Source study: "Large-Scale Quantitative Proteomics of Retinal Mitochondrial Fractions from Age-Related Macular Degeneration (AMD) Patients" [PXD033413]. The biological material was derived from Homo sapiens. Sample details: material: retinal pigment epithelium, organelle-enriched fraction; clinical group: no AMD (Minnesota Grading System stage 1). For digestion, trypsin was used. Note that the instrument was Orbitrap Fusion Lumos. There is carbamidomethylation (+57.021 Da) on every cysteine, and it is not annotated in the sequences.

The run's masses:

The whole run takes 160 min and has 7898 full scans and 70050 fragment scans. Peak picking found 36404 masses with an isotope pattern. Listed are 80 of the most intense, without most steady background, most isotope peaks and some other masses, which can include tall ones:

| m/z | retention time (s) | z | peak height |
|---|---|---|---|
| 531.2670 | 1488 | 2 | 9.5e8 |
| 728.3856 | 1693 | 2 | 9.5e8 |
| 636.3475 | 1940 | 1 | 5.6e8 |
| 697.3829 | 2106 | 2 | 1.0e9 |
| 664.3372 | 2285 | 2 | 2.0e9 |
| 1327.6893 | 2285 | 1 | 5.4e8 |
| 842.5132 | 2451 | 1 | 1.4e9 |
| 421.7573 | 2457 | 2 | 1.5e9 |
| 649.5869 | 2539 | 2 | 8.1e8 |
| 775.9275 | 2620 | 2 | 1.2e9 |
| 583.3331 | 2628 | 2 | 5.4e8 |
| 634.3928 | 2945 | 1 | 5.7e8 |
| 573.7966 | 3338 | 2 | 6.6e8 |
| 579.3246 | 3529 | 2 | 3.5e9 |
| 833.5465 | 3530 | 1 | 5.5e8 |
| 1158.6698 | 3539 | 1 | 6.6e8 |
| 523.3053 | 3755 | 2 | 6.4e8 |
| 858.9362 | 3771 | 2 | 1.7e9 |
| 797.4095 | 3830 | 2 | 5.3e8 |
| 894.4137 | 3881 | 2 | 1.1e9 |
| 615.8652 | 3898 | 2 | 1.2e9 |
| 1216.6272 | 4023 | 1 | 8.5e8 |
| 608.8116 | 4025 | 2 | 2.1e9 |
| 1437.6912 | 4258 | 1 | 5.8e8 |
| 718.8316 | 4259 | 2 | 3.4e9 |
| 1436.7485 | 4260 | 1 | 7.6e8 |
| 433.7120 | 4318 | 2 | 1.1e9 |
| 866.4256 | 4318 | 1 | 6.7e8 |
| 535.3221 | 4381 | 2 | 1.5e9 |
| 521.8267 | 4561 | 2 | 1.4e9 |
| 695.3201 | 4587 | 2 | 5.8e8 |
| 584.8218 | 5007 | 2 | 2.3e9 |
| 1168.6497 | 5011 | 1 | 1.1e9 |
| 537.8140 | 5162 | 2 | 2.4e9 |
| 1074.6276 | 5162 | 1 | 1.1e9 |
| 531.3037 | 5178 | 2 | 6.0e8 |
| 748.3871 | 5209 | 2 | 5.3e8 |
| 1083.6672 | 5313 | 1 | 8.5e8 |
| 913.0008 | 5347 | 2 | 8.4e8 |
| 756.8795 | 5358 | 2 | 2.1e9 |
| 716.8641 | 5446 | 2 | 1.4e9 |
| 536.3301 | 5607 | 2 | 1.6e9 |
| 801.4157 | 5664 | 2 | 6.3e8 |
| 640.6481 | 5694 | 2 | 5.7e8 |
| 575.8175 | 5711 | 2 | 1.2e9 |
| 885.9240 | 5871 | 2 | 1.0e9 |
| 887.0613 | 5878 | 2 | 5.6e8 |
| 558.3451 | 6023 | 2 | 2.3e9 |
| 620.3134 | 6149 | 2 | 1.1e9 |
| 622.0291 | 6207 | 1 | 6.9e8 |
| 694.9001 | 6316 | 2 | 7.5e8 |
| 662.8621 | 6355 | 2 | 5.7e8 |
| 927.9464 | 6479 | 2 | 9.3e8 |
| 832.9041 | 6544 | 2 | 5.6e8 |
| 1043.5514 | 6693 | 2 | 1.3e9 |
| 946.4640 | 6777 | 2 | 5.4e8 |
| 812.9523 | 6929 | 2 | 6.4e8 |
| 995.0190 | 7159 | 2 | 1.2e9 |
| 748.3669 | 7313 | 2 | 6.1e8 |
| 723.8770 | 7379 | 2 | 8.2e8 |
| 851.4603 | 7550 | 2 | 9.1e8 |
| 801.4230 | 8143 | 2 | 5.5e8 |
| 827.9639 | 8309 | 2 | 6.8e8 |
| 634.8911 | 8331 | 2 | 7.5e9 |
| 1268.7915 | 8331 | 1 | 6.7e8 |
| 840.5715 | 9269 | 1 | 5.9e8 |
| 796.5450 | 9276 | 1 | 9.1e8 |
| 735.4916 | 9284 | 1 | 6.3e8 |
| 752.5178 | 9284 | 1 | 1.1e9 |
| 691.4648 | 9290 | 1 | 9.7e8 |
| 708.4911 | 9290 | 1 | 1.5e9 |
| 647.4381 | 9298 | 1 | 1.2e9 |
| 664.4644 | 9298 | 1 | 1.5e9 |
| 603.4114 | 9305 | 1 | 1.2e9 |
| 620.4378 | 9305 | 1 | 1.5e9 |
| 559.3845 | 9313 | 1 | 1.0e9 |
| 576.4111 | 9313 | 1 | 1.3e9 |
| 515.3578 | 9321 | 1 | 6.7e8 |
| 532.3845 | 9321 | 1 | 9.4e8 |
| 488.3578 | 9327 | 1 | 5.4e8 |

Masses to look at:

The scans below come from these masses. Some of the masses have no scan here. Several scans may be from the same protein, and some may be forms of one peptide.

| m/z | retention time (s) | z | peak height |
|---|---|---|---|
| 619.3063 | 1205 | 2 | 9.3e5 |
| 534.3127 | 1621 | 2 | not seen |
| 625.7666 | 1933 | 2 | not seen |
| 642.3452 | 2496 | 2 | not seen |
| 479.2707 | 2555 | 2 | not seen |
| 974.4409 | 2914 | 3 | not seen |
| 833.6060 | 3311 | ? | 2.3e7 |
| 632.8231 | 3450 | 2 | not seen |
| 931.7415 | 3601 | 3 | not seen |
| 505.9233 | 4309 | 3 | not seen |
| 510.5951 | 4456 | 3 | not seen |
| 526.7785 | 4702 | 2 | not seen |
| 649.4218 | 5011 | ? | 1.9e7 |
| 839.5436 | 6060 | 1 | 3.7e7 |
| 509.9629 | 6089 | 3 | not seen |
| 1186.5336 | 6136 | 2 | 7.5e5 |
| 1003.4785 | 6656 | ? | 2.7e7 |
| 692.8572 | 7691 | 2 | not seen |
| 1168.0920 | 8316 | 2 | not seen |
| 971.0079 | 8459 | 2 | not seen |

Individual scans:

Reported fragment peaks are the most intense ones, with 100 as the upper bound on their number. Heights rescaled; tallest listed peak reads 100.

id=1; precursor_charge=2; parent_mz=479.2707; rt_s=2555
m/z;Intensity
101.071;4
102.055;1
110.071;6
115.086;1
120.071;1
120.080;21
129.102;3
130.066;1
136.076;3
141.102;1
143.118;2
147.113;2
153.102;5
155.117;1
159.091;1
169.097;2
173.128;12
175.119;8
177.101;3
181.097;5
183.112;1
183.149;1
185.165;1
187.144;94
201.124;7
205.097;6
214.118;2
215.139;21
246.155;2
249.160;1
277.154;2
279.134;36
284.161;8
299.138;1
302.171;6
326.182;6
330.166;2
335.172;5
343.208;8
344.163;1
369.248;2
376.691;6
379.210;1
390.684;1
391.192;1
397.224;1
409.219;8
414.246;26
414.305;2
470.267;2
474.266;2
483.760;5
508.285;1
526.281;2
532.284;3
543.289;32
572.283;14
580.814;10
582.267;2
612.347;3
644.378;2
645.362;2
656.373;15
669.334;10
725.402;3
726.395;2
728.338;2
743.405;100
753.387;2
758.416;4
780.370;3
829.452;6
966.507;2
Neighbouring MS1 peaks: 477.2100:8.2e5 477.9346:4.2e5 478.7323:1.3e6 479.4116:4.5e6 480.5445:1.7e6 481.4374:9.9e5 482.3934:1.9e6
Best hit: TLSLEAPAR - 0.99
From: ATP-binding cassette sub-family C member 5 (ABCC5, O15440)
Explained peaks:
ion	m/z
imm E	102.055
AP-CO internal	141.102
AP internal	169.097
LS-CO internal	173.128
y1+	175.119
LS-H2O internal	183.112
a2+	187.144
LS internal	201.124
b2+	215.139
y2+	246.155
b3-H2O+	284.161
b3+	302.171
y3-NH3+	326.182
SLE internal	330.166
y3+	343.208
y4+	414.246
precursor-H2O++	470.267
y5+	543.289
y6+	656.373
y7+	743.405

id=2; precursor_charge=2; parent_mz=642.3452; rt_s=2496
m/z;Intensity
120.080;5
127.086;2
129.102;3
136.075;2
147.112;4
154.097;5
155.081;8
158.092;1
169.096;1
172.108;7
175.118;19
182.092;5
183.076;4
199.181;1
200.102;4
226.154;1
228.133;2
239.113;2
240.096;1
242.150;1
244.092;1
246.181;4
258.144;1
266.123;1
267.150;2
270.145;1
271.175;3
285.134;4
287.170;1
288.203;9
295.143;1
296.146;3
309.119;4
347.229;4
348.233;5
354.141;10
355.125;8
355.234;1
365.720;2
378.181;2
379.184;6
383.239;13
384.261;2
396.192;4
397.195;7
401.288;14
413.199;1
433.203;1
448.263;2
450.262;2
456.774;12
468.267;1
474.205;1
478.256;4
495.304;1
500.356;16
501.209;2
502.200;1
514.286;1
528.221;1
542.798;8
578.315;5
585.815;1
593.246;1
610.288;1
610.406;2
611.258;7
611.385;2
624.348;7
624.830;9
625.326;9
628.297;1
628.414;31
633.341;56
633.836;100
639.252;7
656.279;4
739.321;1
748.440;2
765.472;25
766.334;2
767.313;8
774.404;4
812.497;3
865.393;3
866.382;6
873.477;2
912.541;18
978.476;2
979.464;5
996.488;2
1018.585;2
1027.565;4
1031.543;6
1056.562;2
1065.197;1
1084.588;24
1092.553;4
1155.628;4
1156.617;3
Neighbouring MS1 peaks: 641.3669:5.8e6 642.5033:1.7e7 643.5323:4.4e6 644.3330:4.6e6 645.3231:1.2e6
Best hit: QAGDFHQVIIR - 0.99
From: Probable serine carboxypeptidase CPVL (CPVL, Q9H3G5)
Explained peaks:
ion	m/z
imm F	120.080
y1-NH3+	158.092
a2+	172.108
y1+	175.118
b2-H2O+	182.092
b2-NH3+	183.076
b2+	200.102
QV internal	228.133
b3-H2O+	239.113
b3-NH3+	240.096
AGD internal	244.092
HQ internal	266.123
y2-NH3+	271.175
FH internal	285.134
y2+	288.203
b4-H2O+	354.141
b4-NH3+	355.125
y6++	383.239
y3-NH3+	384.261
y3+	401.288
b8-H2O++	433.203
y7-NH3++	448.263
y7++	456.774
y4+	500.356
b5-H2O+	501.209
y8++	514.286
DFHQ internal	528.221
y9++	542.798
y10++	578.315
y5-NH3+	611.385
y5+	628.414
precursor-H2O++	633.341
precursor-NH3++	633.836
b6-NH3+	639.252
b6+	656.279
y6-NH3+	748.440
y6+	765.472
b7-NH3+	767.313
b8-H2O+	865.393
b8-NH3+	866.382
y7+	912.541
b9-H2O+	978.476
b9-NH3+	979.464
b9+	996.488
y8+	1027.565
y9+	1084.588
b10-NH3+	1092.553
y10+	1155.628

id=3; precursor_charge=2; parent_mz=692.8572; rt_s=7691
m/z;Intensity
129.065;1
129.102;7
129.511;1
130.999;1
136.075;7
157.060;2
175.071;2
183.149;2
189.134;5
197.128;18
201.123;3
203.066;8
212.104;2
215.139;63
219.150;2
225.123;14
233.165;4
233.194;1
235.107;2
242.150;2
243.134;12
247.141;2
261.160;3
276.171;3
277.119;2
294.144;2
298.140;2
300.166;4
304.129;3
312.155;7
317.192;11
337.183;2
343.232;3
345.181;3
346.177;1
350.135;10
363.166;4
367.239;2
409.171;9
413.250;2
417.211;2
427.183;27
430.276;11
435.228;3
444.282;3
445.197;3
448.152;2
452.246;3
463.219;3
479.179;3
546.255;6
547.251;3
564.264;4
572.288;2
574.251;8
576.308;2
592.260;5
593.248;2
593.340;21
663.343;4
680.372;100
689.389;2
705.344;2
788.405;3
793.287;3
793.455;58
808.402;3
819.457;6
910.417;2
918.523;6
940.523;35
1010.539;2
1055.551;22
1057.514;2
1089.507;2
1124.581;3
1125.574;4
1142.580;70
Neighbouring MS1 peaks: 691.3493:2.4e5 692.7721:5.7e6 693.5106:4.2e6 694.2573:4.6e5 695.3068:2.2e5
Best hit: ELSDFISYLQR(+14.02) - 0.90
From: Protein disulfide-isomerase A3 (PDIA3, P30101)
Explained peaks:
ion	m/z
imm Y	136.075
SD-CO internal	175.071
y1+	189.134
LS internal	201.123
SD internal	203.066
a2+	215.139
b2-H2O+	225.123
FI-CO internal	233.165
LQ internal	242.150
b2+	243.134
FI internal	261.160
y2-NH3+	300.166
b3-H2O+	312.155
y2+	317.192
SDF internal	350.135
y3-NH3+	413.250
b4-H2O+	427.183
y3+	430.276
LSDF internal	463.219
a5+	564.264
b5-H2O+	574.251
y4-NH3+	576.308
b5+	592.260
y4+	593.340
y5-NH3+	663.343
y5+	680.372
b6+	705.344
y6+	793.455
y7+	940.523
y8+	1055.551
y9-H2O+	1124.581
y9-H2O+ 13C	1125.574
y9+	1142.580

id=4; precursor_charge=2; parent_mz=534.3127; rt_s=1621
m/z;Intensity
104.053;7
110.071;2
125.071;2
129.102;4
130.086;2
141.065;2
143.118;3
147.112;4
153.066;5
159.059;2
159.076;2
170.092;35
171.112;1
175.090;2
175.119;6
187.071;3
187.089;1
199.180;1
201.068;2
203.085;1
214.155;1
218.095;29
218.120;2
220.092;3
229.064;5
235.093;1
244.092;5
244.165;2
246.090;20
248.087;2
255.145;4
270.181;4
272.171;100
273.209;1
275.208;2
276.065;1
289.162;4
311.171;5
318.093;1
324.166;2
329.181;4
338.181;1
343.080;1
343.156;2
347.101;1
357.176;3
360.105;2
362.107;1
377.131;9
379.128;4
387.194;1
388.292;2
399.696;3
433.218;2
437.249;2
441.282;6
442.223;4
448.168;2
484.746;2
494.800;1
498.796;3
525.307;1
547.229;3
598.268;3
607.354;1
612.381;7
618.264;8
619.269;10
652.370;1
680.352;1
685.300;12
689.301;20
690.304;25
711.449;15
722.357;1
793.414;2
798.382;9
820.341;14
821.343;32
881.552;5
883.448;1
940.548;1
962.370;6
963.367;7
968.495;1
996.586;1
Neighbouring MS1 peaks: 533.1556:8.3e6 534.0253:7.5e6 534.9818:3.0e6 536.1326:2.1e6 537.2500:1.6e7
Best hit: ADGIVSHLKK - 0.90
From: Protein disulfide-isomerase A3 (PDIA3, P30101)
Explained peaks:
ion	m/z
imm H	110.071
y1-H2O+	129.102
y1-NH3+	130.086
y1+	147.112
a2+	159.076
b2+	187.071
b3+	244.092
y2+	275.208
a4+	329.181
b4+	357.176
y3+	388.292
y8++	441.282
y9++	498.796
precursor-H2O++	525.307
y5+	612.381
y6+	711.449
b8+	793.414
y8+	881.552
y9+	996.586

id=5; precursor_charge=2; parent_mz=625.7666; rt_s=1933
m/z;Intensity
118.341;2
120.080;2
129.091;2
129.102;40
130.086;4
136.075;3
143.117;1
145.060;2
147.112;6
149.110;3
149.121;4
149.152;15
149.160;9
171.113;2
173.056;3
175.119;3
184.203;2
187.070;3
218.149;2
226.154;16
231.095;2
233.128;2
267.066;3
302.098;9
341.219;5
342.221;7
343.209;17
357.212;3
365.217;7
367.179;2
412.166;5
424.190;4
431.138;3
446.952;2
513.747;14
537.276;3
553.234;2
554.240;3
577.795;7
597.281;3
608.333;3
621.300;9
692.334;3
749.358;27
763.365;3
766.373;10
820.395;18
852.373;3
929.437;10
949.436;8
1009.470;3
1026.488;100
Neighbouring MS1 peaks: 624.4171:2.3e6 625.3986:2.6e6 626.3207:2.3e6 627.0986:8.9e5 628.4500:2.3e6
Best hit: DGEEAGAYDGPR(+14.02) - 0.55 or DGEEAGAYD(+14.02)GPR - 0.10
Positional isomers that this scan does not fully resolve.
From: Protein disulfide-isomerase A3 (PDIA3, P30101), if the peptide is right
Explained peaks (top candidate):
ion	m/z
imm Y	136.075
a2+	145.060
b2+	173.056
b3+	302.098
y3+	343.209
b4+	431.138
y5+	621.300
y6+	692.334
y7+	749.358
y8+	820.395
y9+	949.436

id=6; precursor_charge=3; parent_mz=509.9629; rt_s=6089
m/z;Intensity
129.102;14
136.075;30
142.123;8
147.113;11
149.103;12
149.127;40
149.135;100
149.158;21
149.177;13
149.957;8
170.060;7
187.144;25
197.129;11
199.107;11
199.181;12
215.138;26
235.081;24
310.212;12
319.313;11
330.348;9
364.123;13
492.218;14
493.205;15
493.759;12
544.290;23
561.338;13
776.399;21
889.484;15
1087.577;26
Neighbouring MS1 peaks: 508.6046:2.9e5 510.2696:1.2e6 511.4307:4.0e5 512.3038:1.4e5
Best hit: LTLLPTLYEIHSK - 0.90
From: E3 ubiquitin-protein ligase RNF180 (RNF180, Q86T96)
Explained peaks:
ion	m/z
y1-H2O+	129.102
imm Y	136.075
y1+	147.113
a2+	187.144
b2-H2O+	197.129
b2+	215.138
b3-H2O+	310.212
y9++	544.290
y6+	776.399
y7+	889.484
y9+	1087.577

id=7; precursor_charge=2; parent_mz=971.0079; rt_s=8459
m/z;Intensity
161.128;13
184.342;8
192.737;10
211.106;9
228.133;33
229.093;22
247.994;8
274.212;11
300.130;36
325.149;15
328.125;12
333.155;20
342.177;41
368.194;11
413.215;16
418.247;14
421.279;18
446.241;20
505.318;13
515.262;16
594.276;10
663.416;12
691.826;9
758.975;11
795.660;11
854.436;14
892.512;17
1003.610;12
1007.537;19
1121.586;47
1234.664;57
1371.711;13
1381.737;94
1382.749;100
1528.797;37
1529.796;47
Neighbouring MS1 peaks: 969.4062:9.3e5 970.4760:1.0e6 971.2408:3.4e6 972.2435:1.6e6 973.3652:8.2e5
Best hit: unknown

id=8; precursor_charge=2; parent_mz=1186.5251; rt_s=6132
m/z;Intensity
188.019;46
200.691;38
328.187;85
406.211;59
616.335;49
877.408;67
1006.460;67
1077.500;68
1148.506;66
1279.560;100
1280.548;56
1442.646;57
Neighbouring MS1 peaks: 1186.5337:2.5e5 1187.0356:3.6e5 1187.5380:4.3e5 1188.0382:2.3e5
Best hit: LVDVEEMNYMAAEGEGEVCVK - 0.90
From: Long-chain-fatty-acid--CoA ligase 1 (ACSL1, P33121)
Explained peaks:
ion	m/z
b3+	328.187
y3+	406.211
y8+	877.408
y9+	1006.460
y10+	1077.500
y11+	1148.506
y12+	1279.560
y13+	1442.646

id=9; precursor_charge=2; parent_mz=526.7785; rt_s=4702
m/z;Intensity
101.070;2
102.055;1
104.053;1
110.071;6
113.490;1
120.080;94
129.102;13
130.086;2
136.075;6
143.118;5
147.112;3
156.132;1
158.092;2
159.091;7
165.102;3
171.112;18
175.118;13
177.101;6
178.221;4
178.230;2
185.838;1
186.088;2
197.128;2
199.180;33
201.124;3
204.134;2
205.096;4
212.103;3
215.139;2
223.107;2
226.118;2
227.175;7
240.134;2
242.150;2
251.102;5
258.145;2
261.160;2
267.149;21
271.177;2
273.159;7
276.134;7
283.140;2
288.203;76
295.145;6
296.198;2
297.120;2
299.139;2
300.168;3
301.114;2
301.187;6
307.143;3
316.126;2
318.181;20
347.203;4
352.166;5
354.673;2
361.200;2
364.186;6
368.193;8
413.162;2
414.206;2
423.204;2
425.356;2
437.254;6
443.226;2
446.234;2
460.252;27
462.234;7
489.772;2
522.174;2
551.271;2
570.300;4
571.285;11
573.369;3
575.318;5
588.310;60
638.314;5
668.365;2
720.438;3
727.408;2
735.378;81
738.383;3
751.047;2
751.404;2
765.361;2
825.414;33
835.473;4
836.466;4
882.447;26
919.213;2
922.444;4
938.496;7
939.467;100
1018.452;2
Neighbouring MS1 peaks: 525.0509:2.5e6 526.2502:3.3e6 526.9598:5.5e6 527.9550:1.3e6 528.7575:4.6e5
Best hit: IGFFQGDIR - 0.99
From: Long-chain-fatty-acid--CoA ligase 1 (ACSL1, P33121)
Explained peaks:
ion	m/z
imm Q	101.070
imm F	120.080
a2+	143.118
y1-NH3+	158.092
b2+	171.112
y1+	175.118
GF-CO internal	177.101
QG internal	186.088
GF internal	205.096
FF-CO internal	267.149
y2-NH3+	271.177
FQ internal	276.134
y2+	288.203
FF internal	295.145
b3-H2O+	300.168
QGD internal	301.114
b3+	318.181
GFF internal	352.166
y6++	368.193
FFQ internal	423.204
y4-NH3+	443.226
y4+	460.252
y5-H2O+	570.300
y5-NH3+	571.285
y5+	588.310
y6+	735.378
b7+	765.361
y7+	882.447
y8-NH3+	922.444
y8+	939.467
Likely also present: IISYLWEK (2+, m/z 526.29): y1+ 147.112, b2+ 227.175, y3+ 462.234, y4+ 575.318, y5+ 738.383, y6+ 825.414, y7+ 938.496

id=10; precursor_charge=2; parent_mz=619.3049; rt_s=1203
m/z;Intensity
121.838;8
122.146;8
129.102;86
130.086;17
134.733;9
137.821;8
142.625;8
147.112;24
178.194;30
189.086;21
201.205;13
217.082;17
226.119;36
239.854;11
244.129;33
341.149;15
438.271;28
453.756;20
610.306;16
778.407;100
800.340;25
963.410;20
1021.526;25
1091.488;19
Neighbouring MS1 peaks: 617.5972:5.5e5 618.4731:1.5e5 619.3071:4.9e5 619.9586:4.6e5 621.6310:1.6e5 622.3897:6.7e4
Best hit: SEDKPQDYKK - 0.99
From: Catenin beta-1 (CTNNB1, P35222)
Explained peaks:
ion	m/z
y1-H2O+	129.102
y1-NH3+	130.086
y1+	147.112
a2+	189.086
b2+	217.082
PQ internal	226.119
DK internal	244.129
y3+	438.271
y7++	453.756
precursor-H2O++	610.306
y6+	778.407
b7+	800.340
b8+	963.410
y8+	1021.526
b9+	1091.488

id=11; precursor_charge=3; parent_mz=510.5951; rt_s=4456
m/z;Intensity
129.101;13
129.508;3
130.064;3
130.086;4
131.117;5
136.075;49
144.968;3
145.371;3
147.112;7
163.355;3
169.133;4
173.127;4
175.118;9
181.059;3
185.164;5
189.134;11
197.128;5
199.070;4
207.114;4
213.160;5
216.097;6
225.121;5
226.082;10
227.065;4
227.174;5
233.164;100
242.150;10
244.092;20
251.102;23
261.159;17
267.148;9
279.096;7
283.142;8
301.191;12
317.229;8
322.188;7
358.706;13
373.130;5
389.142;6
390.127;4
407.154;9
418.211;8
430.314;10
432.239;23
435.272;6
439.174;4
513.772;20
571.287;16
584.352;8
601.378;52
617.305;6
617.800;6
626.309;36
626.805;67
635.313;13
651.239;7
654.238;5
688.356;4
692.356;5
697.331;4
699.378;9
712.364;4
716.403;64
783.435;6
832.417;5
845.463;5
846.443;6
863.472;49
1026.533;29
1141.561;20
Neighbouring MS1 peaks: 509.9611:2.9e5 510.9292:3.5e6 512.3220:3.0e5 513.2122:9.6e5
Best hit: FLQDYFDGNLKR(+14.02) - 0.50 or FLQDYFDGNLK(+14.02)R - 0.40
Positional isomers that this scan does not fully resolve.
From: Protein disulfide-isomerase A3 (PDIA3, P30101)
Explained peaks (top candidate):
ion	m/z
imm Y	136.075
y1+	189.134
QD-CO internal	216.097
a2+	233.164
LQ internal	242.150
QD internal	244.092
DY-CO internal	251.102
b2+	261.159
DY internal	279.096
y5++	301.191
y2+	317.229
y6++	358.706
QDY internal	407.154
y3+	430.314
y7++	432.239
y8++	513.772
y9++	571.287
y5-NH3+	584.352
y5+	601.378
y10-H2O++	626.309
y10-NH3++	626.805
y10++	635.313
y6-NH3+	699.378
y6+	716.403
y7-H2O+	845.463
y7-NH3+	846.443
y7+	863.472
y8+	1026.533
y9+	1141.561

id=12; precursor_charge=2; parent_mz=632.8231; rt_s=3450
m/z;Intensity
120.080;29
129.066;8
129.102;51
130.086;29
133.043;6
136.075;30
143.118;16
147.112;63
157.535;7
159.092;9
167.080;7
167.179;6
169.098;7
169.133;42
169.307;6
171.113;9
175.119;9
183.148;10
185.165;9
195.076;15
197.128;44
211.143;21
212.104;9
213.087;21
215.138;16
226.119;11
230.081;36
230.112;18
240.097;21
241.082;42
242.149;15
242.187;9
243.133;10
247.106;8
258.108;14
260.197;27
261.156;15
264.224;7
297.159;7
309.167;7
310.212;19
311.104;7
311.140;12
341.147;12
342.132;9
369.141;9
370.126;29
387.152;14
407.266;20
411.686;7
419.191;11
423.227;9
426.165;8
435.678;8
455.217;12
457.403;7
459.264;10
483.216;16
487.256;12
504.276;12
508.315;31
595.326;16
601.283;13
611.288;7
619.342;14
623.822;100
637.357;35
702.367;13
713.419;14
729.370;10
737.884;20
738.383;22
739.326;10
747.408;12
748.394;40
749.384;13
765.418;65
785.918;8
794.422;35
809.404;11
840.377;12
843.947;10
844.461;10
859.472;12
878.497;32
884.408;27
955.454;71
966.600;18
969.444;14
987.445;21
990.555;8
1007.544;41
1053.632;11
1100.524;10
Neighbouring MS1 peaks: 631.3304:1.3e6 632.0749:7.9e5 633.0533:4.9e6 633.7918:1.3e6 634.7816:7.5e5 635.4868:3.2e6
Best hit: QEEIQETFIK - 0.99
From: DmX-like protein 1 (DMXL1, Q9Y485)
Explained peaks:
ion	m/z
imm F	120.080
y1-H2O+	129.102
y1-NH3+	130.086
y1+	147.112
EI-CO internal	215.138
a2+	230.112
b2-H2O+	240.097
b2-NH3+	241.082
IQ internal	242.149
y2-H2O+	242.187
EI internal	243.133
b2+	258.108
y2+	260.197
b3-H2O+	369.141
b3-NH3+	370.126
b3+	387.152
y3+	407.266
y8++	504.276
y4+	508.315
y5-H2O+	619.342
precursor-H2O++	623.822
y5+	637.357
b6-H2O+	739.326
y6-H2O+	747.408
y6-NH3+	748.394
y6+	765.418
b7-H2O+	840.377
y7+	878.497
b8-H2O+	987.445
y8+	1007.544
b9-H2O+	1100.524

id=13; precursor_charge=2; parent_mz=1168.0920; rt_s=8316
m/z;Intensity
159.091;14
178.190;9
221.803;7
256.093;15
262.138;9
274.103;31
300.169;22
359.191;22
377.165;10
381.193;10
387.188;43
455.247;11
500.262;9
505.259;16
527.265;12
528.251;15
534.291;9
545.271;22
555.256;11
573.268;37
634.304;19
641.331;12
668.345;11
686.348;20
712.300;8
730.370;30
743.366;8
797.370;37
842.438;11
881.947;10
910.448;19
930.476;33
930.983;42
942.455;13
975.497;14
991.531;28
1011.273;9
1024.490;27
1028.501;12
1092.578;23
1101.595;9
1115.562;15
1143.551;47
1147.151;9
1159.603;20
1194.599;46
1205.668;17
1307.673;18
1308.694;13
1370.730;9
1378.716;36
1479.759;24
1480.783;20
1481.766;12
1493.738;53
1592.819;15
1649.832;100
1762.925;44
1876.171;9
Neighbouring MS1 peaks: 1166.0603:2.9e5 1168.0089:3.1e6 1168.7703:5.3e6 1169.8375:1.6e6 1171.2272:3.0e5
Best hit: GTDLWLGVDALGLNIYEKDDK - 0.99
From: Ezrin (EZR, P15311)
Explained peaks:
ion	m/z
imm W	159.091
b3-H2O+	256.093
y2+	262.138
b3+	274.103
LW internal	300.169
a4+	359.191
y3+	377.165
b4+	387.188
y4+	505.259
IYEK internal	534.291
a5+	545.271
b5-H2O+	555.256
b5+	573.268
y5+	634.304
b6-H2O+	668.345
b6+	686.348
b7+	743.366
y6+	797.370
b8+	842.438
y16++	881.947
y7+	910.448
y8+	1024.490
b10+	1028.501
y10+	1194.599
y11+	1307.673
y12+	1378.716
y13+	1493.738
y14+	1592.819
y15+	1649.832
y16+	1762.925

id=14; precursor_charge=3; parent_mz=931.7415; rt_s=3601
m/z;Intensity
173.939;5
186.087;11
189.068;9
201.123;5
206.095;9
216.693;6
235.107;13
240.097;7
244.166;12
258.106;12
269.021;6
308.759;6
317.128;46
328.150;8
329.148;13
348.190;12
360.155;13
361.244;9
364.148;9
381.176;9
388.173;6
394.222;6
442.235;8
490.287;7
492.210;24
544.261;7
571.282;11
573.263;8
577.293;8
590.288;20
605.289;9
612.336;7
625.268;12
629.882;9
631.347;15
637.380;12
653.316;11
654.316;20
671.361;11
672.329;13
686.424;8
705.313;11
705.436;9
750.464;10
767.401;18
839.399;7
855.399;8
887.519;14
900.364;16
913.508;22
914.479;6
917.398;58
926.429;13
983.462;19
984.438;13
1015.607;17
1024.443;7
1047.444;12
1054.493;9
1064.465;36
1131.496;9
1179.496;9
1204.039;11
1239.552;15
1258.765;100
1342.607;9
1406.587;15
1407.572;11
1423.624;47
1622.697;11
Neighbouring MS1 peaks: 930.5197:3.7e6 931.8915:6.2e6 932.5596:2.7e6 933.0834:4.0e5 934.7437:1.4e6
Best hit: MGQAGSTISNSHAQPFDFPDDNQNSK - 0.90
From: Gap junction alpha-1 protein (GJA1, P17302)
Explained peaks:
ion	m/z
b2+	189.068
b3+	317.128
y3+	348.190
PFD internal	360.155
y5-NH3+	573.263
y5+	590.288
y6+	705.313
y8-NH3+	900.364
y8+	917.398
y18++	1024.443
y9-NH3+	1047.444
y9+	1064.465
y20++	1131.496
y10+	1179.496
y12-NH3+	1406.587
y12+	1423.624
y14+	1622.697

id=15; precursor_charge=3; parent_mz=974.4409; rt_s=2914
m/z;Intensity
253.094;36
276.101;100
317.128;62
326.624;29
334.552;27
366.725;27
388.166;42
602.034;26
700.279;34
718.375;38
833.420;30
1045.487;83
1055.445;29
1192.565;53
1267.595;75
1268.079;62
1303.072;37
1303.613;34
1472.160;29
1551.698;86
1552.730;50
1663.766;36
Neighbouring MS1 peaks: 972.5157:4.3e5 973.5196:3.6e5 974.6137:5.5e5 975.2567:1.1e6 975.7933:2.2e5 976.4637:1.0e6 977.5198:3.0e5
Relative to scan 14, the neutral mass is about 128.10 Da heavier. The peaks in common include that scan's b3+. Moved by the same mass: scan 14's y5+ to 718.375 (y6+ here), y6+ to 833.420 (y7+ here), y8+ to 1045.487 (y9+ here), y9+ to 1192.565 (y10+ here), y12+ to 1551.698 (y13+ here).
Best hit: MGQAGSTISNSHAQPFDFPDDNQNSKK - 0.90
From: Gap junction alpha-1 protein (GJA1, P17302)
Explained peaks:
ion	m/z
b3+	317.128
b4+	388.166
y6+	718.375
y7+	833.420
y9+	1045.487
y10+	1192.565
y23++	1267.595
y13+	1551.698

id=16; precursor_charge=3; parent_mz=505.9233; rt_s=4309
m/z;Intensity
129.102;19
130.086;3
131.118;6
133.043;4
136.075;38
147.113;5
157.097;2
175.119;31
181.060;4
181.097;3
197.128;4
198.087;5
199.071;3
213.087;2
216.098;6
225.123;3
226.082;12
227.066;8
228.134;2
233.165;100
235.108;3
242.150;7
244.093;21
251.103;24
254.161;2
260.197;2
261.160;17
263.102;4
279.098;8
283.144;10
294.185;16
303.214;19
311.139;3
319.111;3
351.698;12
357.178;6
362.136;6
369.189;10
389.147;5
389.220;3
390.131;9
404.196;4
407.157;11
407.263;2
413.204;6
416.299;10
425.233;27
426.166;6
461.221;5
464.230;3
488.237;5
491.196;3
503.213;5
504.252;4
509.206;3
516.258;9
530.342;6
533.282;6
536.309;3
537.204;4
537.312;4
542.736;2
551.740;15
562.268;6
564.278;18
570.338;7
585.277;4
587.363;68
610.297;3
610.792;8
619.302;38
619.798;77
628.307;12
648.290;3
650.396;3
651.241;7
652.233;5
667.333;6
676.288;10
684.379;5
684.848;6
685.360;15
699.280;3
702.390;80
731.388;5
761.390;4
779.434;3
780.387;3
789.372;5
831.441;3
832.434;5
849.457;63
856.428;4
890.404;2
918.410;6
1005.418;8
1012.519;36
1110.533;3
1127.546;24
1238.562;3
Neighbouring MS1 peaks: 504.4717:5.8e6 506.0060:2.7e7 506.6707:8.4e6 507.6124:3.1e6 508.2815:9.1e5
Best hit: FLQDYFDGNLKR - 0.99
From: Protein disulfide-isomerase A3 (PDIA3, P30101)
Explained peaks:
ion	m/z
imm Y	136.075
y1+	175.119
QD-CO internal	216.098
NL internal	228.134
a2+	233.165
FD-CO internal	235.108
LQ internal	242.150
QD internal	244.093
DY-CO internal	251.103
b2+	261.160
FD internal	263.102
DY internal	279.098
YF-CO internal	283.144
y5++	294.185
y2+	303.214
YF internal	311.139
y6++	351.698
LQD internal	357.178
b3+	389.220
QDY internal	407.157
y3+	416.299
y7++	425.233
DYF internal	426.166
y4+	530.342
y9++	564.278
y5-NH3+	570.338
y5+	587.363
y10-H2O++	619.302
y10-NH3++	619.798
y10++	628.307
y6-H2O+	684.379
y11++	684.848
y6-NH3+	685.360
y6+	702.390
y7-H2O+	831.441
y7-NH3+	832.434
y7+	849.457
y8+	1012.519
y9+	1127.546

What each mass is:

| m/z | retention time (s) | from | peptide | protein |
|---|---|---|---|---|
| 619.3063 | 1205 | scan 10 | SEDKPQDYKK | CTNNB1 |
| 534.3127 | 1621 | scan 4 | ADGIVSHLKK | PDIA3 |
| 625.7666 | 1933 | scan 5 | DGEEAGAYDGPR(+14.02) (uncertain) | PDIA3, if the peptide is right |
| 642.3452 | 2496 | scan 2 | QAGDFHQVIIR | CPVL |
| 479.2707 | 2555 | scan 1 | TLSLEAPAR | ABCC5 |
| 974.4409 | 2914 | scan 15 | MGQAGSTISNSHAQPFDFPDDNQNSKK | GJA1 |
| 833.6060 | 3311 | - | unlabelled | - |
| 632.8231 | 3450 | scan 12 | QEEIQETFIK | DMXL1 |
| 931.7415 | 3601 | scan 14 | MGQAGSTISNSHAQPFDFPDDNQNSK | GJA1 |
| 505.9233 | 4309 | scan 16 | FLQDYFDGNLKR | PDIA3 |
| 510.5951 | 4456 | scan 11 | FLQDYFDGNLKR(+14.02) (site uncertain) | PDIA3 |
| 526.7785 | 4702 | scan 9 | IGFFQGDIR | ACSL1 |
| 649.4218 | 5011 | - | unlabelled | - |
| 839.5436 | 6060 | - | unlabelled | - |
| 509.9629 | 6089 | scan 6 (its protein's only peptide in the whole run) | LTLLPTLYEIHSK | RNF180 (rests on one peptide) |
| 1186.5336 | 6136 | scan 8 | LVDVEEMNYMAAEGEGEVCVK | ACSL1 |
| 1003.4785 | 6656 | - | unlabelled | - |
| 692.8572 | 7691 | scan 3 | ELSDFISYLQR(+14.02) | PDIA3 |
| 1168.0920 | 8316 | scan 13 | GTDLWLGVDALGLNIYEKDDK | EZR |
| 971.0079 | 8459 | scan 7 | unlabelled | - |

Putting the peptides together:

- Scans 3, 4, 11 and 16: 3 peptides of Protein disulfide-isomerase A3 (PDIA3, P30101). These scans cover residues 121-130, 352-363 and 472-482 of its 505 residues. Scan 5 may belong here too.
- Scans 8 and 9: 2 peptides of Long-chain-fatty-acid--CoA ligase 1 (ACSL1, P33121). These scans cover residues 341-349 and 491-511 of its 698 residues.
- Scans 14 and 15: 2 peptides of Gap junction alpha-1 protein (GJA1, P17302). These scans cover residues 320-346 of its 382 residues.